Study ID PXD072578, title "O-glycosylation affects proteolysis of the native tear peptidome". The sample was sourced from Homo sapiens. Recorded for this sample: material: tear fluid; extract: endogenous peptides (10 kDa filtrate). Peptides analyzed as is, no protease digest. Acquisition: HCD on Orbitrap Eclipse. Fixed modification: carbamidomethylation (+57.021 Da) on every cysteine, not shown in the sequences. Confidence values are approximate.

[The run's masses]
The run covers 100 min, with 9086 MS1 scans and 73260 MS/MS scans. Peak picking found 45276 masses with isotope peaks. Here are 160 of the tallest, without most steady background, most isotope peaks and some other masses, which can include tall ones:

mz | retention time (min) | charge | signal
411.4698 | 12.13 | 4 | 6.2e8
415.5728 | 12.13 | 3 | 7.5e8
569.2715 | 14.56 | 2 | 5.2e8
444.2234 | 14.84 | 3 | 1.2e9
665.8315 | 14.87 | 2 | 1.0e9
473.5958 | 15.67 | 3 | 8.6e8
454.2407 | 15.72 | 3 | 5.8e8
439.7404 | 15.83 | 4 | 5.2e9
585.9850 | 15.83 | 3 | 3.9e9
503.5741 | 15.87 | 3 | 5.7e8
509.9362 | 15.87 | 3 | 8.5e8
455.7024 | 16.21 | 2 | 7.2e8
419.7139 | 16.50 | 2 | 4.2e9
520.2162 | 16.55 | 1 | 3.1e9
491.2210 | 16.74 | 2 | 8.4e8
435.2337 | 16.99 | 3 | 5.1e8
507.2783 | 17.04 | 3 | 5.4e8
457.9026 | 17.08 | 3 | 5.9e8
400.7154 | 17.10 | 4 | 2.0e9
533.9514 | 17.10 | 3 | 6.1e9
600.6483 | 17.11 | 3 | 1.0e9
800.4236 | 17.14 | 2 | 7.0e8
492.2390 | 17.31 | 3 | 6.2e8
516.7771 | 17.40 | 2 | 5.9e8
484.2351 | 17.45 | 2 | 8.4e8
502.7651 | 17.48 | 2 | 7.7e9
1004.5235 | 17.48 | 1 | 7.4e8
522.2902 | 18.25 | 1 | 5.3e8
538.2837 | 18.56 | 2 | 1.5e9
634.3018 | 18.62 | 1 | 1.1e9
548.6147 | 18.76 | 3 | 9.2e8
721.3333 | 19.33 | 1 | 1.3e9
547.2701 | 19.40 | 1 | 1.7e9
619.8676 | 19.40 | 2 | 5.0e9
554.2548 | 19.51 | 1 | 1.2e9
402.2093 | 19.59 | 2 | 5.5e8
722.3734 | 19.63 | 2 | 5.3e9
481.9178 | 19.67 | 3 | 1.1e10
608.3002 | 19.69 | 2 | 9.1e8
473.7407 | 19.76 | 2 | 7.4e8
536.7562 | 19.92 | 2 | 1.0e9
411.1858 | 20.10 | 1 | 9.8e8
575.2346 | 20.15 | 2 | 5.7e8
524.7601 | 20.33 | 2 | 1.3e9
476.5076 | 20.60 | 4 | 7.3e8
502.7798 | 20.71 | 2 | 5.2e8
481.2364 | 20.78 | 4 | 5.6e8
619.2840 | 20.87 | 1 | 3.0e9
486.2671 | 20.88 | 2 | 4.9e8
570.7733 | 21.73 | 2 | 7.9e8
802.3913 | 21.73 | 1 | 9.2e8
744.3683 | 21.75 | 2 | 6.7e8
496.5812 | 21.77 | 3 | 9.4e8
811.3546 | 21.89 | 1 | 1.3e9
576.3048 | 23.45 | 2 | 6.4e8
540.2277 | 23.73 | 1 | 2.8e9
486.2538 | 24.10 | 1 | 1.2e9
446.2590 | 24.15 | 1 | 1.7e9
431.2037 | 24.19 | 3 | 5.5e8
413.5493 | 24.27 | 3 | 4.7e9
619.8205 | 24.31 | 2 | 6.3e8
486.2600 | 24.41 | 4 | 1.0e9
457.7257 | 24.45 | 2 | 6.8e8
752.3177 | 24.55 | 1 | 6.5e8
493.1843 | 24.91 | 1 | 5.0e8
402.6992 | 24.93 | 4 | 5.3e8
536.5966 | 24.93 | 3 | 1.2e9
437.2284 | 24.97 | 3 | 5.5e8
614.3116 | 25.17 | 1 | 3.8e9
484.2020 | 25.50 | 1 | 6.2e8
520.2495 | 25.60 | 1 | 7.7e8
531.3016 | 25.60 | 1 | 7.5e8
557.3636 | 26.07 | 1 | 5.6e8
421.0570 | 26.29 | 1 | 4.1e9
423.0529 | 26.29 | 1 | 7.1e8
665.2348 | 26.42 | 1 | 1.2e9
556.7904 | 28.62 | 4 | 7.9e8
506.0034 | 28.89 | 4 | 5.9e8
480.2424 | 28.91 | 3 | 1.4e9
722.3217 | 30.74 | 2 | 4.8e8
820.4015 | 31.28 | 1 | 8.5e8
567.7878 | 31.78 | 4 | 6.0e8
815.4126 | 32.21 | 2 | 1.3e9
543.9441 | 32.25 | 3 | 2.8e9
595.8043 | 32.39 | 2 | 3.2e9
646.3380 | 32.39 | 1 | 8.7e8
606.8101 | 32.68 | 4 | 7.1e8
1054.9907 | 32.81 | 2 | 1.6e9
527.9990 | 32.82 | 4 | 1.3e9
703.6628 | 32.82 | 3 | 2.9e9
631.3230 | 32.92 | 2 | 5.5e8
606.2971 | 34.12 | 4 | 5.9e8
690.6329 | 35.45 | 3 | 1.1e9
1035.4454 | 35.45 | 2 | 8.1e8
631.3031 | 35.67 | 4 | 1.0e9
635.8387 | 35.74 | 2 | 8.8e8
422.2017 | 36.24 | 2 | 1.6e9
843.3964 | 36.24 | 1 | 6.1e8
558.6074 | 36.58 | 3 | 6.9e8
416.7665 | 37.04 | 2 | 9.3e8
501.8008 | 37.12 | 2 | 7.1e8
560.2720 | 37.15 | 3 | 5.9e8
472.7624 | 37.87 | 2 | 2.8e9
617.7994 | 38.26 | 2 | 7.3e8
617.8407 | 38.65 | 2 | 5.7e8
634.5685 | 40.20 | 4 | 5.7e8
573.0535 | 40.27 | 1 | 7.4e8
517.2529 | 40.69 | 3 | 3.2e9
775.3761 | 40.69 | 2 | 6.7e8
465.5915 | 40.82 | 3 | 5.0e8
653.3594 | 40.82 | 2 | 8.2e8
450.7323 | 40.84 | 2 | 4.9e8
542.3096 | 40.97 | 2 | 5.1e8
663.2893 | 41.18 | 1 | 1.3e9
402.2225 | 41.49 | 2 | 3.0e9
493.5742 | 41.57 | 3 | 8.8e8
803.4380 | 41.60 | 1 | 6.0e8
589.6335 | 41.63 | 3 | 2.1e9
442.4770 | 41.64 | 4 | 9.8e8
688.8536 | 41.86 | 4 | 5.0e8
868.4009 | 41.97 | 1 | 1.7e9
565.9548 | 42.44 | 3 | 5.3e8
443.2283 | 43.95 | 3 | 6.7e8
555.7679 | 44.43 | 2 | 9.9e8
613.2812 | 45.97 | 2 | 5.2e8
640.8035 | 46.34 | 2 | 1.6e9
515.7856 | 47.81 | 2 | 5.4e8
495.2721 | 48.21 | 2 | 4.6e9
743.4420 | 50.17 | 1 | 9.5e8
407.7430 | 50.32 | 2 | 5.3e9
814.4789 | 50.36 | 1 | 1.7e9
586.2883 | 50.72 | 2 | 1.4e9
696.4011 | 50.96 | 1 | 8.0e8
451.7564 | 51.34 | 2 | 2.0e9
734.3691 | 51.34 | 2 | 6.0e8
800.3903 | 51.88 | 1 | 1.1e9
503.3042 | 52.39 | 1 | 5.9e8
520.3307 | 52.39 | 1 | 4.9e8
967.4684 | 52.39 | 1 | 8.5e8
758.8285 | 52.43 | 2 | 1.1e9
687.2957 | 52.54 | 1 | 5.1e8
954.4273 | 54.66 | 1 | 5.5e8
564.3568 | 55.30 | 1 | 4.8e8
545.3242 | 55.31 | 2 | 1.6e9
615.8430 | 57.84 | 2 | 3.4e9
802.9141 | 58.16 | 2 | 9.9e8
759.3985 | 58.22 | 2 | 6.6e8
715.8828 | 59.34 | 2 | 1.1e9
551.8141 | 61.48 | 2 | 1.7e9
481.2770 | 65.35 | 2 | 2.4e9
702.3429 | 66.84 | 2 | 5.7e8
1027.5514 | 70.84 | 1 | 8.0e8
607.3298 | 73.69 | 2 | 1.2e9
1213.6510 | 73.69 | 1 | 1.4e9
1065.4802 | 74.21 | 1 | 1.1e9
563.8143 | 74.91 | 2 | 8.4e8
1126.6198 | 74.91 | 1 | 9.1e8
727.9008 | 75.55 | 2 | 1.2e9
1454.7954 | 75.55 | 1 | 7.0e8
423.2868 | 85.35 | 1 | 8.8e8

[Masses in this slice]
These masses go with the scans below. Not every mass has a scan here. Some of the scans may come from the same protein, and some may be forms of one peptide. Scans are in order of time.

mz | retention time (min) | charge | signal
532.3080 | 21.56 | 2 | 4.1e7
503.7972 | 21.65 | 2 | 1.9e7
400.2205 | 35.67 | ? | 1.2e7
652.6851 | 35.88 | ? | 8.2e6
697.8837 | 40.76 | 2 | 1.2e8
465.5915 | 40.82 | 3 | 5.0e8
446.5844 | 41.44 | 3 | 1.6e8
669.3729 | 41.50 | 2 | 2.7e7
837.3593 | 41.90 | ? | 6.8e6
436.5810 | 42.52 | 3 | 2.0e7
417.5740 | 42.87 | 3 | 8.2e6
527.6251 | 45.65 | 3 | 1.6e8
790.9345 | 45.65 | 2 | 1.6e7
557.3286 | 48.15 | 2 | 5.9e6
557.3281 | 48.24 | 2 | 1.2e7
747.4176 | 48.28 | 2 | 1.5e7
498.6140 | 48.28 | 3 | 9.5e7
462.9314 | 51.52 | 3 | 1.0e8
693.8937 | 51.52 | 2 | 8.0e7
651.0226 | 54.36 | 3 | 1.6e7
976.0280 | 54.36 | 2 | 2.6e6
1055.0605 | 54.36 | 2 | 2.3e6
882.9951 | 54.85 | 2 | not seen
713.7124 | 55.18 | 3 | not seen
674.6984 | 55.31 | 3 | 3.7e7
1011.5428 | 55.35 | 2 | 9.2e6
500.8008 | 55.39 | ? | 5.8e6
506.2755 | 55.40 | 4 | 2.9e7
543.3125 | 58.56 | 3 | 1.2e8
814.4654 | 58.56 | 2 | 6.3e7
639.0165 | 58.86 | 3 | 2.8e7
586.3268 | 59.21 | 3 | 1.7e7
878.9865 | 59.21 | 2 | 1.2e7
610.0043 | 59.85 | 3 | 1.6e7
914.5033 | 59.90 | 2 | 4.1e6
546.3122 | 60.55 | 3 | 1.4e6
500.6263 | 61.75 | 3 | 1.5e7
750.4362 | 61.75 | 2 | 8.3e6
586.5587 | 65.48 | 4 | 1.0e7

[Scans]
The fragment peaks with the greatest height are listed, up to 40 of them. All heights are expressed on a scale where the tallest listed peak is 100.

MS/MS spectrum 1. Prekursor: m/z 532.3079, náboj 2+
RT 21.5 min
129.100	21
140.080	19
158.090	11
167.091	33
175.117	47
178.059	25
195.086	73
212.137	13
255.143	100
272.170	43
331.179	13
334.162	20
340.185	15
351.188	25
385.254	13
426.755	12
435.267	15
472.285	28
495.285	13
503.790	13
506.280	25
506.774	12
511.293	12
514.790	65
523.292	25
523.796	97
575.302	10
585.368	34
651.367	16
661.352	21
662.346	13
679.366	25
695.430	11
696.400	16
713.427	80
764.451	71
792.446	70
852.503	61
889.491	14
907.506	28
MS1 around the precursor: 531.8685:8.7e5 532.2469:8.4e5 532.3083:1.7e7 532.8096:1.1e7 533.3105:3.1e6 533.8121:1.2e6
Best hit: GHRQLSLPR
Probability: 99%
Runners-up: n/a
Annotated peaks: 255.143 [y2-NH3], 523.796 [p-NH3++], 713.427 [y6], 195.086 [b2], 764.451 [a7], 792.446 [b7], 852.503 [y7-NH3], 175.117 [y1], 272.170 [y2], 585.368 [y5], 167.091 [a2], 472.285 [y4], 679.366 [b6], 351.188 [b3], 661.352 [b6-H2O], 334.162 [b3-NH3], 696.400 [y6-NH3], 651.367 [a6], 340.185 [b6++], 435.267 [y7++], 889.491 [b8], 662.346 [b6-NH3], 385.254 [y3], 495.285 [y8-NH3++], 331.179 [b6-H2O++], 503.790 [y8++], 426.755 [y7-NH3++], 158.090 [y1-NH3], 695.430 [y6-H2O], 575.302 [b5-NH3]

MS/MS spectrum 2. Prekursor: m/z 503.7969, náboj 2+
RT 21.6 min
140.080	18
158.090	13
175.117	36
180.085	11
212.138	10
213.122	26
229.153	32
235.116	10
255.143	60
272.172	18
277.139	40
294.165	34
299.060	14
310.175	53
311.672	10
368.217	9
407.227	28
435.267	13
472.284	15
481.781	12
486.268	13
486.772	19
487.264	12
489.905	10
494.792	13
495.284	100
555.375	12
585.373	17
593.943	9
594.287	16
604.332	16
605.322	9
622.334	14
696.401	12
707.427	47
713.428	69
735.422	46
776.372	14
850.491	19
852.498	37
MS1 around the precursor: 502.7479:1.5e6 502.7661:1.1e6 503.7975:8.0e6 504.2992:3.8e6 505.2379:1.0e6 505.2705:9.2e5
Relative to scan 1, the neutral mass is about 57.02 Da lighter. The peaks in common include that scan's y1, y2, y4, y5, y6 and y7++. Moved by the same mass, divided by the ion's charge: scan 1's b3 to 294.165 (b2 here), b6 to 622.334 (b5 here), b6++ to 311.672 (b5++ here), b7 to 735.422 (b6 here).
Best hit: HRQLSLPR
Probability: 99%
Runners-up: n/a
Annotated peaks: 495.284 [p-NH3++], 713.428 [y6], 255.143 [y2-NH3], 707.427 [a6], 735.422 [b6], 277.139 [b2-NH3], 852.498 [y7-NH3], 175.117 [y1], 294.165 [b2], 272.172 [y2], 585.373 [y5], 604.332 [b5-H2O], 472.284 [y4], 622.334 [b5], 435.267 [y7++], 158.090 [y1-NH3], 494.792 [p-H2O++], 696.401 [y6-NH3], 311.672 [b5++], 605.322 [b5-NH3], 368.217 [b6++]

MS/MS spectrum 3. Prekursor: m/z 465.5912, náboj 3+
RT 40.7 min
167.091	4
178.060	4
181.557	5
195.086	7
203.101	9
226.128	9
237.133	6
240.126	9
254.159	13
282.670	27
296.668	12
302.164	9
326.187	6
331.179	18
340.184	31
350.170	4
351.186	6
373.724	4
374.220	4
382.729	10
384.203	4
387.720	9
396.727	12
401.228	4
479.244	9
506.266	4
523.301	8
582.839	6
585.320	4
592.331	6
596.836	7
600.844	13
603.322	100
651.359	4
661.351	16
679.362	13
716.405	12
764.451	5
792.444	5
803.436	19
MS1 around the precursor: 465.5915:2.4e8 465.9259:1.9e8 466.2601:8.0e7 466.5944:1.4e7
Compared with scan 1, the neutral mass is about 331.15 Da heavier. Shared peaks include that scan's b2, b3, b6, b6++ and b7. Moved by the same mass, divided by the ion's charge: scan 1's y1 to 506.266 (y4 here), y2 to 603.322 (y5 here), y3 to 716.405 (y6 here), y4 to 803.436 (y7 here), y7++ to 600.844 (y10++ here).
Best hit: GHRQLSLPRFPS
Probability: 99%
Runners-up: n/a
Annotated peaks: 603.322 [y5], 340.184 [b6++], 803.436 [y7], 331.179 [b6-H2O++], 661.351 [b6-H2O], 600.844 [y10++], 254.159 [int(PR)], 679.362 [b6], 716.405 [y6], 396.727 [b7++], 296.668 [b5++], 302.164 [y5++], 203.101 [y2], 240.126 [b4++], 387.720 [b7-H2O++], 479.244 [b4], 523.301 [b9++], 195.086 [b2], 596.836 [b10++], 351.186 [b3], 592.331 [b5], 792.444 [b7], 764.451 [a7], 401.228 [int(PRF)], 167.091 [a2], 350.170 [y3], 506.266 [y4]

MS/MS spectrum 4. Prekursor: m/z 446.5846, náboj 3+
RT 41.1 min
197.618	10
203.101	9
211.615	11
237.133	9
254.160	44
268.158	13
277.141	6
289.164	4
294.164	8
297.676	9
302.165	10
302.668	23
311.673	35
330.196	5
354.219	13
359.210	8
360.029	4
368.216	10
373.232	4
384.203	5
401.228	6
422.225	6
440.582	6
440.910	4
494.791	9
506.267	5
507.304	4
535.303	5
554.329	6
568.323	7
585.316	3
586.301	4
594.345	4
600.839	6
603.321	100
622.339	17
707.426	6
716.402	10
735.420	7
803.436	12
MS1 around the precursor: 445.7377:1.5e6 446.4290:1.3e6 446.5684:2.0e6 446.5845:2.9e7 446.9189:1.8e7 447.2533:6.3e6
Against scan 3, this peptide measures about 57.02 Da lighter. Recurring here: scan 3's y2, y4, y5, y5++, y6, y7 and y10++. Moved by the same mass, divided by the ion's charge: that scan's b3 to 294.164 (b2 here), b4 to 422.225 (b3 here), b4++ to 211.615 (b3++ here), b5 to 535.303 (b4 here), b5++ to 268.158 (b4++ here).
Best hit: HRQLSLPRFPS
Probability: 99%
Runners-up: n/a
Annotated peaks: 603.321 [y5], 254.160 [int(PR)], 311.673 [b5++], 302.668 [b5-H2O++], 622.339 [b5], 268.158 [b4++], 803.436 [y7], 211.615 [b3++], 368.216 [b6++], 302.165 [y5++], 716.402 [y6], 494.791 [b8++], 203.101 [y2], 359.210 [b6-H2O++], 294.164 [b2], 735.420 [b6], 568.323 [b9++], 422.225 [b3], 707.426 [a6], 277.141 [b2-NH3], 401.228 [int(PRF)], 600.839 [y10++], 440.582 [p-H2O+++], 535.303 [b4], 506.267 [y4], 586.301 [y5-NH3], 594.345 [a5], 440.910 [p-NH3+++], 585.316 [y5-H2O]

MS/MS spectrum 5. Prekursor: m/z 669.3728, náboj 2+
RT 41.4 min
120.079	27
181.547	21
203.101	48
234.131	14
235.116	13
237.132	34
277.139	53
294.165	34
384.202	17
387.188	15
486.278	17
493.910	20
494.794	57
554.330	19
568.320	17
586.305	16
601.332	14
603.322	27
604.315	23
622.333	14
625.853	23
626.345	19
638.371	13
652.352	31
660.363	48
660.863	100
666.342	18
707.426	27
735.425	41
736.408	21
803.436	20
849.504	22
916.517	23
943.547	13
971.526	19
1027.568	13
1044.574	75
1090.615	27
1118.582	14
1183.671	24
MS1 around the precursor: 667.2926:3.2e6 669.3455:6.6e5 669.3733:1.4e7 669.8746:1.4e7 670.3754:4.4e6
The same neutral mass as scan 4, at another charge and at about the same time. The peaks in common include scan 4's b2, b5, b6, b8++, b9++, y2, y5 and y7.
Best hit: HRQLSLPRFPS
Probability: 99%
Runners-up: n/a
Annotated peaks: 660.863 [p-NH3++], 1044.574 [y9], 494.794 [b8++], 277.139 [b2-NH3], 660.363 [p-H2O++], 203.101 [y2], 735.425 [b6], 294.165 [b2], 707.426 [a6], 603.322 [y5], 120.079 [imm(F)], 916.517 [y8], 803.436 [y7], 568.320 [b9++], 486.278 [b8-NH3++], 622.333 [b5]

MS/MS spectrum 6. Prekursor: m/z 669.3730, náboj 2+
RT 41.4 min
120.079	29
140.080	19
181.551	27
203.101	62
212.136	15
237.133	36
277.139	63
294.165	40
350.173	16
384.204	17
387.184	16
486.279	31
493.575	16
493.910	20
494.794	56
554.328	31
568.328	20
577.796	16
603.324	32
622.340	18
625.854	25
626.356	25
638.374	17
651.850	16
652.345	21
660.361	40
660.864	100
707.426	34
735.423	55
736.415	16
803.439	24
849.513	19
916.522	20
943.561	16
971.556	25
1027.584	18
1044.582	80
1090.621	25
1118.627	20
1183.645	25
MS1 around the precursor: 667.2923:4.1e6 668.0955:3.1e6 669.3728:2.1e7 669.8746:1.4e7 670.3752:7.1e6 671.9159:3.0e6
The same precursor as scan 5 and at about the same time. Shared peaks include scan 5's b6, b8++, b9++, y2, y5, y7, y8 and y9.
Best hit: HRQLSLPRFPS
Probability: 99%
Runners-up: n/a
Annotated peaks: 660.864 [p-NH3++], 1044.582 [y9], 277.139 [b2-NH3], 203.101 [y2], 494.794 [b8++], 735.423 [b6], 294.165 [b2], 707.426 [a6], 603.324 [y5], 486.279 [b8-NH3++], 120.079 [imm(F)], 1183.645 [y10-NH3], 971.556 [b8-NH3], 803.439 [y7], 1118.627 [b9-NH3], 916.522 [y8], 568.328 [b9++], 622.340 [b5], 350.173 [y3]

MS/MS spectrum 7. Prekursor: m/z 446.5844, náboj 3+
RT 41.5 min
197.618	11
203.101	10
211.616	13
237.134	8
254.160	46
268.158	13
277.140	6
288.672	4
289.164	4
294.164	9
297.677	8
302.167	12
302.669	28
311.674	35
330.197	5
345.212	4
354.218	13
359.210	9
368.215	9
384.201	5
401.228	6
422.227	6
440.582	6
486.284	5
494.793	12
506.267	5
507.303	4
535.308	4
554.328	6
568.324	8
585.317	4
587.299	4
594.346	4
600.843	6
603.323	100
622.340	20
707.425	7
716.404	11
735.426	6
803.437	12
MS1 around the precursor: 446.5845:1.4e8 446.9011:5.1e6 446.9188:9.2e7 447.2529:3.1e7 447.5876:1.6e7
Same neutral mass as scan 6, in a different charge state and at about the same time. Recurring here: that scan's b2, b5, b6, b8++, b9++, y2, y5 and y7.
Best hit: HRQLSLPRFPS
Probability: 99%
Runners-up: n/a
Annotated peaks: 603.323 [y5], 254.160 [int(PR)], 311.674 [b5++], 302.669 [b5-H2O++], 622.340 [b5], 268.158 [b4++], 211.616 [b3++], 803.437 [y7], 494.793 [b8++], 302.167 [y5++], 716.404 [y6], 203.101 [y2], 294.164 [b2], 359.210 [b6-H2O++], 368.215 [b6++], 568.324 [b9++], 707.425 [a6], 422.227 [b3], 277.140 [b2-NH3], 401.228 [int(PRF)], 735.426 [b6], 440.582 [p-H2O+++], 600.843 [y10++], 506.267 [y4], 486.284 [b8-NH3++], 535.308 [b4], 594.346 [a5], 585.317 [y5-H2O]

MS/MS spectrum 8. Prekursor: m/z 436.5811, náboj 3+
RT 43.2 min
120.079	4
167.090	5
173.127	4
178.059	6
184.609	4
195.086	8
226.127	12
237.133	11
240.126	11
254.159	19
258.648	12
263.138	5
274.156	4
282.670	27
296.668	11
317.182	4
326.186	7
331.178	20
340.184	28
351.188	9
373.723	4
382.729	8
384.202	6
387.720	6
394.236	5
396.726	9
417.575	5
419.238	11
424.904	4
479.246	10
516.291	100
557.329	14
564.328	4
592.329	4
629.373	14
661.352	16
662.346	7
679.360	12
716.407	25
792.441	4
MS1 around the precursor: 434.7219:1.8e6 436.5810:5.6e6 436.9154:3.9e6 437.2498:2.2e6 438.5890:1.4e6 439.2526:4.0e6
Relative to scan 3, the neutral mass is about 87.03 Da lighter. The peaks in common include scan 3's b4, b4++, b5, b5++, b6, b6++, b7 and b7++. Moved by the same mass, divided by the ion's charge: that scan's y3 to 263.138 (y2 here), y4 to 419.238 (y3 here), y5 to 516.291 (y4 here), y5++ to 258.648 (y4++ here), y6 to 629.373 (y5 here).
Best hit: GHRQLSLPRFP
Probability: 99%
Runners-up: n/a
Annotated peaks: 516.291 [y4], 340.184 [b6++], 716.407 [y6], 331.178 [b6-H2O++], 254.159 [int(PR)], 661.352 [b6-H2O], 629.373 [y5], 557.329 [y9++], 679.360 [b6], 258.648 [y4++], 240.126 [b4++], 296.668 [b5++], 419.238 [y3], 479.246 [b4], 351.188 [b3], 396.726 [b7++], 195.086 [b2], 387.720 [b7-H2O++], 263.138 [y2], 167.090 [a2], 417.575 [y10+++], 592.329 [b5], 120.079 [imm(F)], 792.441 [b7]

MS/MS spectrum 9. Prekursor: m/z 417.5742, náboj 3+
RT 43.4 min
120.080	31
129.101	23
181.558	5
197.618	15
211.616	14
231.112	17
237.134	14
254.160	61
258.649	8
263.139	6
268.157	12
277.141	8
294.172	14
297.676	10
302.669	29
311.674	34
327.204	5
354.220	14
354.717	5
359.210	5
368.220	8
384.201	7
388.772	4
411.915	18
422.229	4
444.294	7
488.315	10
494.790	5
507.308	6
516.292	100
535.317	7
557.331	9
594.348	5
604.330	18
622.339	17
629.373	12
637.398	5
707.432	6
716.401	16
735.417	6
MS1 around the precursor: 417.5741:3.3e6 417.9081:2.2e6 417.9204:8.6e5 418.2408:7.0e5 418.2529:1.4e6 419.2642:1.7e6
Relative to scan 8, the neutral mass is about 57.02 Da lighter. Recurring here: that scan's y2, y4, y4++, y5, y6 and y9++. Shifted by that mass, divided by the ion's charge: scan 8's b3 to 294.172 (b2 here), b4 to 422.229 (b3 here), b4++ to 211.616 (b3++ here), b5 to 535.317 (b4 here), b5++ to 268.157 (b4++ here).
Best hit: HRQLSLPRFP
Probability: 99%
Runners-up: n/a
Annotated peaks: 516.292 [y4], 254.160 [int(PR)], 311.674 [b5++], 120.080 [imm(F)], 302.669 [b5-H2O++], 604.330 [b5-H2O], 622.339 [b5], 716.401 [y6], 294.172 [b2], 211.616 [b3++], 629.373 [y5], 268.157 [b4++], 557.331 [y9++], 368.220 [b6++], 258.649 [y4++], 277.141 [b2-NH3], 535.317 [b4], 735.417 [b6], 263.139 [y2], 707.432 [a6], 594.348 [a5], 359.210 [b6-H2O++], 494.790 [b8++], 422.229 [b3]

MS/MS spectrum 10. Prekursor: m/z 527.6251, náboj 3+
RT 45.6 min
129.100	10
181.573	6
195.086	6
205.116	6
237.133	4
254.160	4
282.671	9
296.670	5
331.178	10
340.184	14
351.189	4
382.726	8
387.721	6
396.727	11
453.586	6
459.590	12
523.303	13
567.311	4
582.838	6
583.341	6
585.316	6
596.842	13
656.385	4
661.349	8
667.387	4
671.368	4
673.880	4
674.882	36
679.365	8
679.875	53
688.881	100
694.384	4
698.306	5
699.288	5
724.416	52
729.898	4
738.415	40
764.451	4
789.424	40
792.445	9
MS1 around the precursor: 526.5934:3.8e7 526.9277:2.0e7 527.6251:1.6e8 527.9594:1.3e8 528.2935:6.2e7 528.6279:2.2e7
Compared with scan 3, this peptide measures about 186.10 Da heavier. Shared peaks include that scan's b3, b5++, b6, b6++, b7, b7++, b9++ and b10++. Shifted by that mass: that scan's y5 to 789.424 (y7 here).
Best hit: GHRQLSLPRFPSVS
Probability: 99%
Runners-up: n/a
Annotated peaks: 688.881 [b12++], 679.875 [b12-H2O++], 738.415 [b13++], 789.424 [y7], 340.184 [b6++], 523.303 [b9++], 596.842 [b10++], 396.727 [b7++], 331.178 [b6-H2O++], 792.445 [b7], 661.349 [b6-H2O], 679.365 [b6], 387.721 [b7-H2O++], 195.086 [b2], 205.116 [y2], 585.316 [int(PRFPS)], 296.670 [b5++], 254.160 [int(PR)], 729.898 [b13-NH3++], 764.451 [a7], 351.189 [b3]

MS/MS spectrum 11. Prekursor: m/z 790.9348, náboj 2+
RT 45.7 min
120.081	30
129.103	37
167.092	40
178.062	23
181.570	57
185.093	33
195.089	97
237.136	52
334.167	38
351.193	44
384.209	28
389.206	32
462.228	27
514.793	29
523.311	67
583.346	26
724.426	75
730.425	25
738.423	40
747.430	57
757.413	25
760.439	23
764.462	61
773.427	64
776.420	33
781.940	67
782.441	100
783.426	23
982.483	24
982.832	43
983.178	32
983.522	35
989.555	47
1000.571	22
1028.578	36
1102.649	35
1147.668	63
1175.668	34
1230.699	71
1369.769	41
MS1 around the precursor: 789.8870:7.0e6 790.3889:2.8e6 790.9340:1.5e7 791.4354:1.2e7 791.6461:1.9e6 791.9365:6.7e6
Same neutral mass as scan 10, in a different charge state and at about the same time. The peaks in common include scan 10's b2, b3, b9++ and b13++.
Best hit: GHRQLSLPRFPSVS
Probability: 90%
Runners-up: n/a
Annotated peaks: 782.441 [p-H2O++ M+1], 195.089 [b2], 1230.699 [y11], 781.940 [p-H2O++], 523.311 [b9++], 989.555 [y9], 351.193 [b3], 1369.769 [y12-NH3], 738.423 [b13++], 167.092 [a2], 334.167 [b3-NH3], 1028.578 [b9-NH3], 185.093 [int(PS)], 389.206 [y4], 120.081 [imm(F)], 514.793 [b9-NH3++], 462.228 [b4-NH3]

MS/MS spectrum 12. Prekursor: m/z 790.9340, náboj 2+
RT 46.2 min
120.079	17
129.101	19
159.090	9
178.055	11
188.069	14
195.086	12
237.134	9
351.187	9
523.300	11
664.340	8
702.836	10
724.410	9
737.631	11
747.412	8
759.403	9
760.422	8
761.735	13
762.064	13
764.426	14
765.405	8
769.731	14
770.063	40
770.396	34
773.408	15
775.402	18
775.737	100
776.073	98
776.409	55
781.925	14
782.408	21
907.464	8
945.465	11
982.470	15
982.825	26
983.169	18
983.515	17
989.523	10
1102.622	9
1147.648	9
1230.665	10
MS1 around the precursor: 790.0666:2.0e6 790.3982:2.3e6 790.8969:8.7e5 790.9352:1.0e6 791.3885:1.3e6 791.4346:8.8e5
Same neutral mass as scan 10, at another charge. Recurring here: scan 10's b2, b3 and b9++.
Best hit: GHRQLSLPRFPSVS
Probability: 90%
Runners-up: n/a
Annotated peaks: 782.408 [p-NH3++], 775.402 [b7-NH3], 120.079 [imm(F)], 781.925 [p-H2O++], 195.086 [b2], 523.300 [b9++], 989.523 [y9], 1230.665 [y11], 1102.622 [y10], 351.187 [b3]

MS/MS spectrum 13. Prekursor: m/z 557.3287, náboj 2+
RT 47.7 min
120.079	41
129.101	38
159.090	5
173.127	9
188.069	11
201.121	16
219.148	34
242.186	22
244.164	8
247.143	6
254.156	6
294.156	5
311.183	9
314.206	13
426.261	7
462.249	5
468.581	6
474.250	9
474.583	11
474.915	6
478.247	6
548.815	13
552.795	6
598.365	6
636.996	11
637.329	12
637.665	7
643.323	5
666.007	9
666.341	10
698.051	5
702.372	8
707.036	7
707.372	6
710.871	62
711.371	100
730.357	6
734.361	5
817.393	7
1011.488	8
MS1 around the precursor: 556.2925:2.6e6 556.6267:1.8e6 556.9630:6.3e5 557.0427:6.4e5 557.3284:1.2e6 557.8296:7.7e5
Best hit: unidentified

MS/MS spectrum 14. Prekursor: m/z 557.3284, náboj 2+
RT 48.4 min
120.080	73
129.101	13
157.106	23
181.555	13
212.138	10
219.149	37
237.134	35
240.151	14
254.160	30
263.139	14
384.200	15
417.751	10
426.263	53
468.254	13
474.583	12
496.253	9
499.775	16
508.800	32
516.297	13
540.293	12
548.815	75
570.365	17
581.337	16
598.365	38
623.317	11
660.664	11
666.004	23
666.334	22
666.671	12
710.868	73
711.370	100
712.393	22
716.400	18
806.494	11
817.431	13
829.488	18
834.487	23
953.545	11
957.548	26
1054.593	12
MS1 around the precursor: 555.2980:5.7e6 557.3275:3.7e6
Against scan 9, this peptide measures about 137.06 Da lighter. Recurring here: that scan's y2, y4 and y6. Moved by the same mass, divided by the ion's charge: that scan's b6 to 598.365 (b5 here), b8++ to 426.263 (b7++ here).
Best hit: RQLSLPRFP
Probability: 98%
Runners-up: n/a
Annotated peaks: 548.815 [p-NH3++], 120.080 [imm(F)], 426.263 [b7++], 598.365 [b5], 957.548 [y8], 834.487 [b7-NH3], 829.488 [y7], 716.400 [y6], 581.337 [b5-NH3], 263.139 [y2], 516.297 [y4], 468.254 [b4-NH3], 417.751 [b7-NH3++]

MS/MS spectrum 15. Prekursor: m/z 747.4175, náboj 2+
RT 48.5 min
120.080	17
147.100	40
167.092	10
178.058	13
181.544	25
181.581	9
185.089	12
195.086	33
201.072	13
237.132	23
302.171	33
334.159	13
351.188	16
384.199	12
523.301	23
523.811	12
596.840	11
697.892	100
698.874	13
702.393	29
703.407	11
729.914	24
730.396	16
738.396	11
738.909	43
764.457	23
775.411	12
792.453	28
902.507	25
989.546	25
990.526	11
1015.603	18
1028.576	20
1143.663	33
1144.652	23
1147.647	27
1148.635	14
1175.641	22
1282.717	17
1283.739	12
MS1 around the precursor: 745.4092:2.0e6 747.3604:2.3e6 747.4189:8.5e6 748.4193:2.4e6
Against scan 12, the neutral mass is about 87.03 Da lighter. The peaks in common include scan 12's b2, b3 and b9++. Shifted by that mass: scan 12's y9 to 902.507 (y8 here), y10 to 1015.603 (y9 here).
Best hit: GHRQLSLPRFPSV
Probability: 99%
Runners-up: n/a
Annotated peaks: 738.909 [p-NH3++], 302.171 [y3], 1143.663 [y10], 195.086 [b2], 702.393 [y6], 792.453 [b7], 902.507 [y8], 523.301 [b9++], 764.457 [a7], 1175.641 [b10-NH3], 1028.576 [b9-NH3], 1015.603 [y9], 120.080 [imm(F)], 1282.717 [y11-NH3], 351.188 [b3], 334.159 [b3-NH3], 775.411 [b7-NH3], 596.840 [b10++], 167.092 [a2]

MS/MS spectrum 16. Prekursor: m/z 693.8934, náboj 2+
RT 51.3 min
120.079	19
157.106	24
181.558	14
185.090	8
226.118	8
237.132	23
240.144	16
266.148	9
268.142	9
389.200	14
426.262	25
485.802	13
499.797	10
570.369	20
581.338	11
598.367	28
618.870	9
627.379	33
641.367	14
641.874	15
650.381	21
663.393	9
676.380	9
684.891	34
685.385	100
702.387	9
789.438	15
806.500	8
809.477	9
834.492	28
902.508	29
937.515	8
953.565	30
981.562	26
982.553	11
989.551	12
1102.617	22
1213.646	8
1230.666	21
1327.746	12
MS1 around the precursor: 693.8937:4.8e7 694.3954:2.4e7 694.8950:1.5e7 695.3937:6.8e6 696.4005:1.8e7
Relative to scan 12, the neutral mass is about 194.08 Da lighter. The peaks in common include that scan's y10 and y11. Shifted by that mass, divided by the ion's charge: that scan's b9++ to 426.262 (b7++ here).
Best hit: RQLSLPRFPSVS
Probability: 99%
Runners-up: n/a
Annotated peaks: 685.385 [p-NH3++], 684.891 [p-H2O++], 902.508 [y8], 598.367 [b5], 834.492 [b7-NH3], 981.562 [b8-NH3], 426.262 [b7++], 1102.617 [y10], 1230.666 [y11], 570.369 [a5], 120.079 [imm(F)], 789.438 [y7], 641.874 [b11++ M+1], 641.367 [b11++], 389.200 [y4], 989.551 [y9], 581.338 [b5-NH3], 499.797 [b8++], 268.142 [b2-NH3], 185.090 [int(PS)], 1213.646 [y11-NH3]

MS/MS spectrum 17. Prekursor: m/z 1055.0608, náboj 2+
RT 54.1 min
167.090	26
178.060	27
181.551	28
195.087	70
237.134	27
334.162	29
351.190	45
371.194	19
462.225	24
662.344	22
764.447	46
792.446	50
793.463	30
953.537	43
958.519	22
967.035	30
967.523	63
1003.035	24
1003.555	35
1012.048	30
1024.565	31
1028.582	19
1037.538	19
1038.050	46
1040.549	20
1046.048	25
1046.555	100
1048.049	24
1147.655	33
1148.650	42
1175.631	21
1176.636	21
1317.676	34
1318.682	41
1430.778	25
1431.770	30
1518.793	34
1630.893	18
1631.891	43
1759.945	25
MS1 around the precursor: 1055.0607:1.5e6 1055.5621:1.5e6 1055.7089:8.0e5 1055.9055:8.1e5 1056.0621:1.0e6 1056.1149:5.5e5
Against scan 10, this peptide measures about 528.25 Da heavier. The peaks in common include that scan's b2, b3 and b7. Shifted by that mass: scan 10's y7 to 1317.676 (y12 here).
Best hit: GHRQLSLPRFPSVSLQEAS
Probability: 90%
Runners-up: n/a
Annotated peaks: 1046.555 [p-NH3++], 195.087 [b2], 792.446 [b7], 351.190 [b3], 1318.682 [y12 M+1], 1317.676 [y12], 1431.770 [y13 M+1], 967.035 [b17++], 334.162 [b3-NH3], 167.090 [a2], 1430.778 [y13], 1046.048 [p-H2O++], 462.225 [b4-NH3], 662.344 [b6-NH3], 958.519 [b17-NH3++], 1176.636 [b10-NH3 M+1], 1175.631 [b10-NH3], 1028.582 [b9-NH3], 371.194 [int(LQE)], 1630.893 [y15]

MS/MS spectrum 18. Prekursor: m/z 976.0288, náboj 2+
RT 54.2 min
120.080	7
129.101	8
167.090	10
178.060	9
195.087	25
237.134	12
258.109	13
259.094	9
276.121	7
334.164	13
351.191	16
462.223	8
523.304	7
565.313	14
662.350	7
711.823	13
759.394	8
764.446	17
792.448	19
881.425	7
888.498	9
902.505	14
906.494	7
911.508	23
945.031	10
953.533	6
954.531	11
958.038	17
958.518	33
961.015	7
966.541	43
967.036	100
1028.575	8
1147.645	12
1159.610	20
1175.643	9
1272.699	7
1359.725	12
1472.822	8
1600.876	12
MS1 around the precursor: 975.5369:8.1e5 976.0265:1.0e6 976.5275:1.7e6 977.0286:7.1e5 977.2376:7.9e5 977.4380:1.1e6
Relative to scan 17, the neutral mass is about 158.06 Da lighter. Shared peaks include scan 17's b2, b3 and b7. Shifted by that mass: that scan's y12 to 1159.610 (y10 here), y13 to 1272.699 (y11 here), y15 to 1472.822 (y13 here).
Best hit: GHRQLSLPRFPSVSLQE
Probability: 99%
Runners-up: n/a
Annotated peaks: 967.036 [p-H2O++], 195.087 [b2], 1159.610 [y10], 792.448 [b7], 351.191 [b3], 902.505 [b16++], 258.109 [y2-H2O], 334.164 [b3-NH3], 1600.876 [y14], 1359.725 [y12], 167.090 [a2], 259.094 [y2-NH3], 1175.643 [b10-NH3], 462.223 [b4-NH3], 759.394 [y7], 1472.822 [y13], 1028.575 [b9-NH3], 662.350 [b6-NH3], 120.080 [imm(F)], 523.304 [b9++], 276.121 [y2], 1272.699 [y11]

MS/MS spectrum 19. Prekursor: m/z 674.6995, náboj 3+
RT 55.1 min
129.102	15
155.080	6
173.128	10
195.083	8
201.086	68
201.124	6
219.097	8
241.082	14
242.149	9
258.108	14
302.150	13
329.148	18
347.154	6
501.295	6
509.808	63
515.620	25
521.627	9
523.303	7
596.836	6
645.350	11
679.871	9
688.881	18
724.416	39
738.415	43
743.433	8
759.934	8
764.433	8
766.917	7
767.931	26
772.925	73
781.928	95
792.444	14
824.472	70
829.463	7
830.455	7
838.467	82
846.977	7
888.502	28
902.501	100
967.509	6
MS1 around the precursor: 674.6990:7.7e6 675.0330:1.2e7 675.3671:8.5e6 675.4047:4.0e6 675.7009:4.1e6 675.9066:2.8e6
Relative to scan 18, the neutral mass is about 71.03 Da heavier. Recurring here: scan 18's b7, b9++ and b16++. Shifted by that mass: that scan's y2 to 347.154 (y3 here).
Best hit: GHRQLSLPRFPSVSLQEA
Probability: 90%
Runners-up: n/a
Annotated peaks: 902.501 [b16++], 781.928 [b14++], 838.467 [b15++], 772.925 [b14-H2O++], 201.086 [y2-H2O], 738.415 [b13++], 329.148 [y3-H2O], 688.881 [b12++], 792.444 [b7], 258.108 [int(QE)], 173.128 [int(LS-CO)], 242.149 [int(QL)], 679.871 [b12-H2O++], 219.097 [y2], 523.303 [b9++], 829.463 [b15-H2O++], 201.124 [int(LS)], 347.154 [y3], 596.836 [b10++]

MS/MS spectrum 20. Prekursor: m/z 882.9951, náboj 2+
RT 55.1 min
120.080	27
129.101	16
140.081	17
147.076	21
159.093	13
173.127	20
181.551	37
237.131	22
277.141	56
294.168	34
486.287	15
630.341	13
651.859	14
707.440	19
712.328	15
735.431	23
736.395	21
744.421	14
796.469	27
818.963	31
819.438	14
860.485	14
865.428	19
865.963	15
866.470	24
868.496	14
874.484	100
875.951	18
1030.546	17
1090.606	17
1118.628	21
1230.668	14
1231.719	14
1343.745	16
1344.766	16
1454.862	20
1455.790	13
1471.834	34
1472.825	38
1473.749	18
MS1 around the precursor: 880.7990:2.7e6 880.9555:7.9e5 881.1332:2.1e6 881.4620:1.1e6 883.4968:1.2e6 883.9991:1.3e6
Compared with scan 4, the neutral mass is about 427.24 Da heavier. Recurring here: scan 4's b2 and b6. Moved by the same mass: that scan's y2 to 630.341 (y6 here), y7 to 1230.668 (y11 here).
Best hit: HRQLSLPRFPSVSLQ
Probability: 90%
Runners-up: n/a
Annotated peaks: 874.484 [p-NH3++], 277.141 [b2-NH3], 1471.834 [y13], 294.168 [b2], 120.080 [imm(F)], 735.431 [b6], 147.076 [y1], 1118.628 [b9-NH3], 1343.745 [y12], 486.287 [b8-NH3++], 651.859 [b11-NH3++], 1230.668 [y11], 744.421 [b13-H2O++], 630.341 [y6]

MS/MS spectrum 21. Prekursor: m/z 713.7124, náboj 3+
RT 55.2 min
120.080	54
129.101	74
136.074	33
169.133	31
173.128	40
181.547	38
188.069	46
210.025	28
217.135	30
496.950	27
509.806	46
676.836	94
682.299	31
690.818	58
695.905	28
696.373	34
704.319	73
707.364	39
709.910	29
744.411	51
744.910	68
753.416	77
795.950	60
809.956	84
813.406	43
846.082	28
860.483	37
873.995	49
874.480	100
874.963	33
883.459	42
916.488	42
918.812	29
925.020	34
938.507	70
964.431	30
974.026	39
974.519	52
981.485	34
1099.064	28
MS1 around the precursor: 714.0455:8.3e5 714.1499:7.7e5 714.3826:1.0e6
Best hit: HRQLSLPRFPSVSLQEASS
Probability: 90%
Runners-up: n/a
Annotated peaks: 809.956 [b14++], 753.416 [b13++], 938.507 [b16++], 744.910 [b13-NH3++], 120.080 [imm(F)], 974.519 [b17++ M+1], 744.411 [b13-H2O++], 873.995 [b15++], 974.026 [b17++]

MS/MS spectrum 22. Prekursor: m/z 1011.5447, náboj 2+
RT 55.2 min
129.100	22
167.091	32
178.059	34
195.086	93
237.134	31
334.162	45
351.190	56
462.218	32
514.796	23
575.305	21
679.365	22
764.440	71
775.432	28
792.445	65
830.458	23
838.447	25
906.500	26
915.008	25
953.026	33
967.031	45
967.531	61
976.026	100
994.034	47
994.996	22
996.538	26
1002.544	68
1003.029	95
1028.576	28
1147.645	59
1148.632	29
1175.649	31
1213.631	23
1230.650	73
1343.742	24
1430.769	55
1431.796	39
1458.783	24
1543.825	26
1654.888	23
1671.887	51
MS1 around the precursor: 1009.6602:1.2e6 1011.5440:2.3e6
Relative to scan 18, this peptide measures about 71.03 Da heavier. Recurring here: scan 18's b2, b3 and b7. Shifted by that mass: that scan's y10 to 1230.650 (y11 here), y11 to 1343.742 (y12 here), y12 to 1430.769 (y13 here), y13 to 1543.825 (y14 here), y14 to 1671.887 (y15 here).
Best hit: GHRQLSLPRFPSVSLQEA
Probability: 90%
Runners-up: n/a
Annotated peaks: 1003.029 [p-NH3++], 195.086 [b2], 1230.650 [y11], 1002.544 [p-H2O++], 792.445 [b7], 967.531 [b17++ M+1], 351.190 [b3], 1430.769 [y13], 1671.887 [y15], 967.031 [b17++], 334.162 [b3-NH3], 462.218 [b4-NH3], 167.091 [a2], 1175.649 [b10-NH3], 775.432 [b7-NH3], 1028.576 [b9-NH3], 1543.825 [y14], 1458.783 [b13-NH3], 1343.742 [y12], 514.796 [b9-NH3++], 1213.631 [y11-NH3], 1654.888 [y15-NH3], 679.365 [b6], 575.305 [b5-NH3]

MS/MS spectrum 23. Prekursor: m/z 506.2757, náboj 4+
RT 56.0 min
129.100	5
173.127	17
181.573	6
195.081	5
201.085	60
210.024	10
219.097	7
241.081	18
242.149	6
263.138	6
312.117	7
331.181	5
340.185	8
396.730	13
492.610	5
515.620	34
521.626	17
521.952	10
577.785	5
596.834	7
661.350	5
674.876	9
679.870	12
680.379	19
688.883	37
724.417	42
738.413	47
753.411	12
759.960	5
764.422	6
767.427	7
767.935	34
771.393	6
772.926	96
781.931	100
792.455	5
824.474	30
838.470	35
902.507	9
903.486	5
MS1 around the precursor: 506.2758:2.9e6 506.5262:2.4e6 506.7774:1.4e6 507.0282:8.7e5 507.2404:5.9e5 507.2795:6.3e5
Same neutral mass as scan 19, at another charge. Recurring here: scan 19's b7, b10++, b12++, b13++, b14++, b15++, b16++ and y2.
Best hit: GHRQLSLPRFPSVSLQEA
Probability: 90%
Runners-up: n/a
Annotated peaks: 781.931 [b14++], 772.926 [b14-H2O++], 201.085 [y2-H2O], 738.413 [b13++], 688.883 [b12++], 838.470 [b15++], 680.379 [b12-NH3++], 521.626 [b14+++], 396.730 [b7++], 679.870 [b12-H2O++], 902.507 [b16++], 340.185 [b6++], 219.097 [y2], 596.834 [b10++], 242.149 [int(QL)], 331.181 [b6-H2O++], 492.610 [b13+++], 792.455 [b7], 661.350 [b6-H2O]

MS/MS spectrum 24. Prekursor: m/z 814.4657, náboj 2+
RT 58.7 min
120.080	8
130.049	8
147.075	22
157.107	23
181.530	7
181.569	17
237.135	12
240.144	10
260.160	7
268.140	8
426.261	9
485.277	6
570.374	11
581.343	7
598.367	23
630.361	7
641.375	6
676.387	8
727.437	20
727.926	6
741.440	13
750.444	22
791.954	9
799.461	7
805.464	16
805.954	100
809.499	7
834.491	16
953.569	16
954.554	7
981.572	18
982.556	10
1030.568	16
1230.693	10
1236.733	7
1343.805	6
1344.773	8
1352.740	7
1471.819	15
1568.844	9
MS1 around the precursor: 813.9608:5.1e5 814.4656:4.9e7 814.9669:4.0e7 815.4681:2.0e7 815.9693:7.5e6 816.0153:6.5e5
Against scan 20, this peptide measures about 137.06 Da lighter. Recurring here: that scan's y1, y11 and y13. Shifted by that mass: that scan's b6 to 598.367 (b5 here).
Best hit: RQLSLPRFPSVSLQ
Probability: 99%
Runners-up: n/a
Annotated peaks: 805.954 [p-NH3++], 598.367 [b5], 147.075 [y1], 981.572 [b8-NH3], 1030.568 [y9], 805.464 [p-H2O++], 834.491 [b7-NH3], 1471.819 [y13], 741.440 [b13++], 570.374 [a5], 1230.693 [y11], 426.261 [b7++], 268.140 [b2-NH3], 130.049 [y1-NH3], 120.080 [imm(F)], 676.387 [b12-NH3++], 260.160 [y2], 581.343 [b5-NH3], 641.375 [b11++], 485.277 [b4]

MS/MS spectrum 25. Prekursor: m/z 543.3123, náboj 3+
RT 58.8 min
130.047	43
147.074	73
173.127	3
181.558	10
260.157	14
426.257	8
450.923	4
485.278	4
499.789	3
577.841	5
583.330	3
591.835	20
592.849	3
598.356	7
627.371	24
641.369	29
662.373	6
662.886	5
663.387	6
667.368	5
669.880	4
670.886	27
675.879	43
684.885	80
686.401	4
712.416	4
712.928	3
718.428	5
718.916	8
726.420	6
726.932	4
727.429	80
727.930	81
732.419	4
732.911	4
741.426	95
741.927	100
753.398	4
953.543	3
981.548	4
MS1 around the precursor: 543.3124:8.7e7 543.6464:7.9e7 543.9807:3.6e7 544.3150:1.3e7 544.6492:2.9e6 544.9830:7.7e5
Same neutral mass as scan 24, at another charge and at about the same time. Recurring here: that scan's b4, b5, b7++, b11++, b13++, y1 and y2.
Best hit: RQLSLPRFPSVSLQ
Probability: 99%
Runners-up: n/a
Annotated peaks: 741.927 [b13++ M+1], 741.426 [b13++], 684.885 [b12++], 147.074 [y1], 675.879 [b12-H2O++], 130.047 [y1-NH3], 641.369 [b11++], 591.835 [b10++], 260.157 [y2], 426.257 [b7++], 598.356 [b5], 663.387 [y12-H2O++], 732.911 [b13-NH3++], 485.278 [b4], 981.548 [b8-NH3], 732.419 [b13-H2O++], 499.789 [b8++], 583.330 [b10-NH3++]

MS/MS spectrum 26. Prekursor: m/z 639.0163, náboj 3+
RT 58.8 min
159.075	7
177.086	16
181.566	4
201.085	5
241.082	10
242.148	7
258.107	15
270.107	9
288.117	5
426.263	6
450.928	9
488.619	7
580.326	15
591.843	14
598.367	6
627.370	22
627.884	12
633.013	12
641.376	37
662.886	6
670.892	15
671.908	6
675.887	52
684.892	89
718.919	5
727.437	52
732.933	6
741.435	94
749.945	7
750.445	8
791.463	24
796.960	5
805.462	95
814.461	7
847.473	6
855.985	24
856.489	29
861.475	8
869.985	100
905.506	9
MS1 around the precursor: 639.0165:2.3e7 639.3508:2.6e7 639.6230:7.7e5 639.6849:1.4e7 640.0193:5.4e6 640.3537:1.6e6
Relative to scan 24, the neutral mass is about 287.11 Da heavier. The peaks in common include scan 24's b5, b7++, b11++ and b13++.
Best hit: RQLSLPRFPSVSLQEAS
Probability: 99%
Runners-up: n/a
Annotated peaks: 869.985 [b15++], 805.462 [b14++], 741.435 [b13++], 684.892 [b12++], 675.887 [b12-H2O++], 641.376 [b11++], 177.086 [y2], 258.107 [int(QE)], 591.843 [b10++], 633.013 [p-H2O+++], 905.506 [b16++], 861.475 [b15-NH3++], 242.148 [int(QL)], 159.075 [y2-H2O], 598.367 [b5], 426.263 [b7++], 201.085 [int(EA)], 288.117 [y3-H2O], 796.960 [b14-NH3++]

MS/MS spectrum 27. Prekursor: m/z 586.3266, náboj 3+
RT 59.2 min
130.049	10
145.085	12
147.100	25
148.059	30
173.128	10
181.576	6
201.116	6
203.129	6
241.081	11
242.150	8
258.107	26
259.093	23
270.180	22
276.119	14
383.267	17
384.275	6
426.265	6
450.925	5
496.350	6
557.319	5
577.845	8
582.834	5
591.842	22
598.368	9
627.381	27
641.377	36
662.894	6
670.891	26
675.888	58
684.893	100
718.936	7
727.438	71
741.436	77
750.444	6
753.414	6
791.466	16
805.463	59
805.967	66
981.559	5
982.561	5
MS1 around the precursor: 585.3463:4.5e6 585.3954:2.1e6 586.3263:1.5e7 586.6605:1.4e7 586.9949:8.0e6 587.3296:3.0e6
Compared with scan 24, the neutral mass is about 129.04 Da heavier. Shared peaks include that scan's b5, b7++, b11++ and b13++. Shifted by that mass: that scan's y1 to 276.119 (y2 here).
Best hit: RQLSLPRFPSVSLQE
Probability: 99%
Runners-up: n/a
Annotated peaks: 684.893 [b12++], 741.436 [b13++], 805.967 [b14++ M+1], 805.463 [b14++], 675.888 [b12-H2O++], 641.377 [b11++], 148.059 [y1], 258.107 [y2-H2O], 259.093 [y2-NH3], 591.842 [b10++], 276.119 [y2], 130.049 [y1-H2O], 598.368 [b5], 242.150 [int(QL)], 426.265 [b7++], 582.834 [b10-H2O++], 982.561 [b8-NH3 M+1], 981.559 [b8-NH3]

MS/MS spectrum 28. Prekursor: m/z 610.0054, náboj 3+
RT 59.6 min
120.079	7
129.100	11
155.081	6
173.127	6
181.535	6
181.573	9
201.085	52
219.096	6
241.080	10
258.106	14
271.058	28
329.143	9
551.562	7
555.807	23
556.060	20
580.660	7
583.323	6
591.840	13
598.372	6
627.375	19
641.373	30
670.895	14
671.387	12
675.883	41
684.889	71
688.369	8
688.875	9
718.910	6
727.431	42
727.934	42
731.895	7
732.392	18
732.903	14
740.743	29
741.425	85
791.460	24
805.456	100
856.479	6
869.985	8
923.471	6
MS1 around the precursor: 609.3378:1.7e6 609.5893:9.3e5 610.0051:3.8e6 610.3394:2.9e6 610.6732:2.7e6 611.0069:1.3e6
Compared with scan 27, the neutral mass is about 71.04 Da heavier. Shared peaks include scan 27's b5, b10++, b11++, b12++, b13++ and b14++. Shifted by that mass: that scan's y1 to 219.096 (y2 here).
Best hit: RQLSLPRFPSVSLQEA
Probability: 90%
Runners-up: n/a
Annotated peaks: 805.456 [b14++], 741.425 [b13++], 684.889 [b12++], 201.085 [y2-H2O], 675.883 [b12-H2O++], 641.373 [b11++], 258.106 [int(QE)], 591.840 [b10++], 329.143 [y3-H2O], 869.985 [b15++], 120.079 [imm(F)], 219.096 [y2], 583.323 [b10-NH3++], 598.372 [b5]

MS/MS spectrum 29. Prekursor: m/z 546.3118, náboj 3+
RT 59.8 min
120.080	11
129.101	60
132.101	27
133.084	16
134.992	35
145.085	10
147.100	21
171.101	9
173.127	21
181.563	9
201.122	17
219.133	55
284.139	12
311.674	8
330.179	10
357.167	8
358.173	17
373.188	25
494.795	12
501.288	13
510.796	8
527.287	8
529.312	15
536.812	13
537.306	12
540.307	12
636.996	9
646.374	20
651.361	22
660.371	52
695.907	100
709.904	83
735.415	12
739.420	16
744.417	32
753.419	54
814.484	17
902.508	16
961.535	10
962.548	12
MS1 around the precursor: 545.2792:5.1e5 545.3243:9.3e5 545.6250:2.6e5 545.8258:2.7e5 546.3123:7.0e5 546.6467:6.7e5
Compared with scan 4, the neutral mass is about 299.18 Da heavier. The peaks in common include scan 4's b5++ and b8++. Moved by the same mass: scan 4's y5 to 902.508 (y8 here).
Best hit: HRQLSLPRFPSVSL
Probability: 90%
Runners-up: n/a
Annotated peaks: 709.904 [b12++], 219.133 [y2], 753.419 [b13++], 660.371 [b11++], 744.417 [b13-H2O++], 132.101 [y1], 651.361 [b11-H2O++], 201.122 [y2-H2O], 902.508 [y8], 540.307 [p-H2O+++], 494.795 [b8++], 120.080 [imm(F)], 311.674 [b5++]

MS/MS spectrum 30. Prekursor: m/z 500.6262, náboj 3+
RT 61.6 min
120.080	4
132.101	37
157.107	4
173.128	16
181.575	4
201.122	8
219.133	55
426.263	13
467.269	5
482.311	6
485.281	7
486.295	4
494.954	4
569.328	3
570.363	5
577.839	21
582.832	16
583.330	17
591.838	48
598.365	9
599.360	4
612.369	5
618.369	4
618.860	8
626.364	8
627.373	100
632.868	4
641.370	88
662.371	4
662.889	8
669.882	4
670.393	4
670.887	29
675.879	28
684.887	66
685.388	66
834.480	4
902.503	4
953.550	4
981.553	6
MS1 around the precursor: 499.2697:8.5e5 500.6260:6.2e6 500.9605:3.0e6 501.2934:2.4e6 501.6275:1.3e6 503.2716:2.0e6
Compared with scan 16, the neutral mass is about 113.08 Da heavier. Recurring here: scan 16's b5, b7++ and b11++. Moved by the same mass: scan 16's y7 to 902.503 (y8 here).
Best hit: RQLSLPRFPSVSL
Probability: 99%
Runners-up: n/a
Annotated peaks: 641.370 [b11++], 685.388 [b12++ M+1], 684.887 [b12++], 219.133 [y2], 591.838 [b10++], 132.101 [y1], 675.879 [b12-H2O++], 583.330 [b10-NH3++], 582.832 [b10-H2O++], 426.263 [b7++], 598.365 [b5], 201.122 [y2-H2O], 485.281 [b4], 981.553 [b8-NH3], 467.269 [b4-H2O], 902.503 [y8], 120.080 [imm(F)], 494.954 [p-NH3+++]

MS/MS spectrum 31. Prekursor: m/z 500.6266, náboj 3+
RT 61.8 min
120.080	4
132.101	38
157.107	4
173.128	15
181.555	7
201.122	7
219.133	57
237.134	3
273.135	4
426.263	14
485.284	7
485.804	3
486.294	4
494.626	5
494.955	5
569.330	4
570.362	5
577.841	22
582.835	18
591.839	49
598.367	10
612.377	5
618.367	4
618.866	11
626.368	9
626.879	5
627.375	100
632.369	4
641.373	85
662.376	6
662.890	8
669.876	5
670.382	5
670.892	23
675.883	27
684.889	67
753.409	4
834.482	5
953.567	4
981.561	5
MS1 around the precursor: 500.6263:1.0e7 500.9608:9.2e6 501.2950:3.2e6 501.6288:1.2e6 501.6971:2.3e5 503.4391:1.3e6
The same precursor as scan 30 and at about the same time. The peaks in common include that scan's b4, b5, b7++, b10++, b11++, b12++, y1 and y2.
Best hit: RQLSLPRFPSVSL
Probability: 99%
Runners-up: n/a
Annotated peaks: 641.373 [b11++], 684.889 [b12++], 219.133 [y2], 591.839 [b10++], 132.101 [y1], 675.883 [b12-H2O++], 582.835 [b10-H2O++], 426.263 [b7++], 598.367 [b5], 201.122 [y2-H2O], 485.284 [b4], 981.561 [b8-NH3], 494.955 [p-NH3+++], 494.626 [p-H2O+++], 632.369 [b11-H2O++], 120.080 [imm(F)]

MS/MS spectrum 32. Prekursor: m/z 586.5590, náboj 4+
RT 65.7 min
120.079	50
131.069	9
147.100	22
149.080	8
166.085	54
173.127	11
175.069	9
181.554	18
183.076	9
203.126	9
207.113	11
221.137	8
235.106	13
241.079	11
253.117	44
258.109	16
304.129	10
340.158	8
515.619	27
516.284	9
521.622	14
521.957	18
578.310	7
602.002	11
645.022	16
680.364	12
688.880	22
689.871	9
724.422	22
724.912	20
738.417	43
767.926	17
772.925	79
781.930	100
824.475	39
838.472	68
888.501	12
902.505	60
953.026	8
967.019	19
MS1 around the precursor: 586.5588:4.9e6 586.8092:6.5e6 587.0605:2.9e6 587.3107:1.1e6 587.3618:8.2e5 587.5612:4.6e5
Compared with scan 19, this peptide measures about 321.13 Da heavier. Recurring here: scan 19's b12++, b13++, b14++, b15++ and b16++.
Best hit: GHRQLSLPRFPSVSLQEASSF
Probability: 90%
Runners-up: n/a
Annotated peaks: 781.930 [b14++], 772.925 [b14-H2O++], 838.472 [b15++], 902.505 [b16++], 166.085 [y1], 120.079 [imm(F)], 253.117 [y2], 738.417 [b13++], 688.880 [b12++], 967.019 [b17++], 521.957 [b14+++ M+1], 258.109 [int(QE)], 645.022 [b17+++], 521.622 [b14+++], 235.106 [y2-H2O], 680.364 [b12-NH3++], 602.002 [b16+++]

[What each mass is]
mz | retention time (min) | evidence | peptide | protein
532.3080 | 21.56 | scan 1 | GHRQLSLPR | PRR4
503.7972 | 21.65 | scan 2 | HRQLSLPR | PRR4
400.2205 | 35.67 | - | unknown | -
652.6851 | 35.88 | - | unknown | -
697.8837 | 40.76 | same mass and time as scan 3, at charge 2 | GHRQLSLPRFPS | PRR4
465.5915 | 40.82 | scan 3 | GHRQLSLPRFPS | PRR4
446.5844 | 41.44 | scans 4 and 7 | HRQLSLPRFPS | PRR4
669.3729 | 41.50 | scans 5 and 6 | HRQLSLPRFPS | PRR4
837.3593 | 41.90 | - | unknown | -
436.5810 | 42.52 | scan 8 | GHRQLSLPRFP | PRR4
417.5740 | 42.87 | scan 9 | HRQLSLPRFP | PRR4
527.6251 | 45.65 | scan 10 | GHRQLSLPRFPSVS | PRR4
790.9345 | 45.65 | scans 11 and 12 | GHRQLSLPRFPSVS | PRR4
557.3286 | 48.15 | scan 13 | unknown | -
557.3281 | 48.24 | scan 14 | RQLSLPRFP | PRR4
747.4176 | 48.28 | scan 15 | GHRQLSLPRFPSV | PRR4
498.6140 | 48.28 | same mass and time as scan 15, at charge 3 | GHRQLSLPRFPSV | PRR4
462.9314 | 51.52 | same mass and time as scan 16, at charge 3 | RQLSLPRFPSVS | PRR4
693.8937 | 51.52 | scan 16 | RQLSLPRFPSVS | PRR4
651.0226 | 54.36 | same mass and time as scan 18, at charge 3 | GHRQLSLPRFPSVSLQE | PRR4
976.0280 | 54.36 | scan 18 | GHRQLSLPRFPSVSLQE | PRR4
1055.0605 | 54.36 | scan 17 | GHRQLSLPRFPSVSLQEAS | PRR4
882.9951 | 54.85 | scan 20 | HRQLSLPRFPSVSLQ | PRR4
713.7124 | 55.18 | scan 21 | HRQLSLPRFPSVSLQEASS | PRR4
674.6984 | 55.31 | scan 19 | GHRQLSLPRFPSVSLQEA | PRR4
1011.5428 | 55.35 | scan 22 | GHRQLSLPRFPSVSLQEA | PRR4
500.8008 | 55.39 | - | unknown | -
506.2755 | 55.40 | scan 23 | GHRQLSLPRFPSVSLQEA | PRR4
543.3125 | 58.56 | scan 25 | RQLSLPRFPSVSLQ | PRR4
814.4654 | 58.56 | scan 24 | RQLSLPRFPSVSLQ | PRR4
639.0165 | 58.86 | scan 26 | RQLSLPRFPSVSLQEAS | PRR4
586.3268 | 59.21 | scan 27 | RQLSLPRFPSVSLQE | PRR4
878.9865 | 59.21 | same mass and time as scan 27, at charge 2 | RQLSLPRFPSVSLQE | PRR4
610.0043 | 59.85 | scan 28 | RQLSLPRFPSVSLQEA | PRR4
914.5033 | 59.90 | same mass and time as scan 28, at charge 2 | RQLSLPRFPSVSLQEA | PRR4
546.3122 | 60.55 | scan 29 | HRQLSLPRFPSVSL | PRR4
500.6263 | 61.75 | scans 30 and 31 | RQLSLPRFPSVSL | PRR4
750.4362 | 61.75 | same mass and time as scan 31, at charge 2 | RQLSLPRFPSVSL | PRR4
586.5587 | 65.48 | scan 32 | GHRQLSLPRFPSVSLQEASSF | PRR4

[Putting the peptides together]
- Scans 1, 2, 3, 4, 5, 6, 7, 8, 9, 10, 11, 12, 14, 15, 16, 17, 18, 19, 20, 21, 22, 23, 24, 25, 26, 27, 28, 29, 30, 31 and 32: 22 peptides of Proline-rich protein 4 (PRR4, Q16378). These scans cover residues 98-118 of its 134 residues.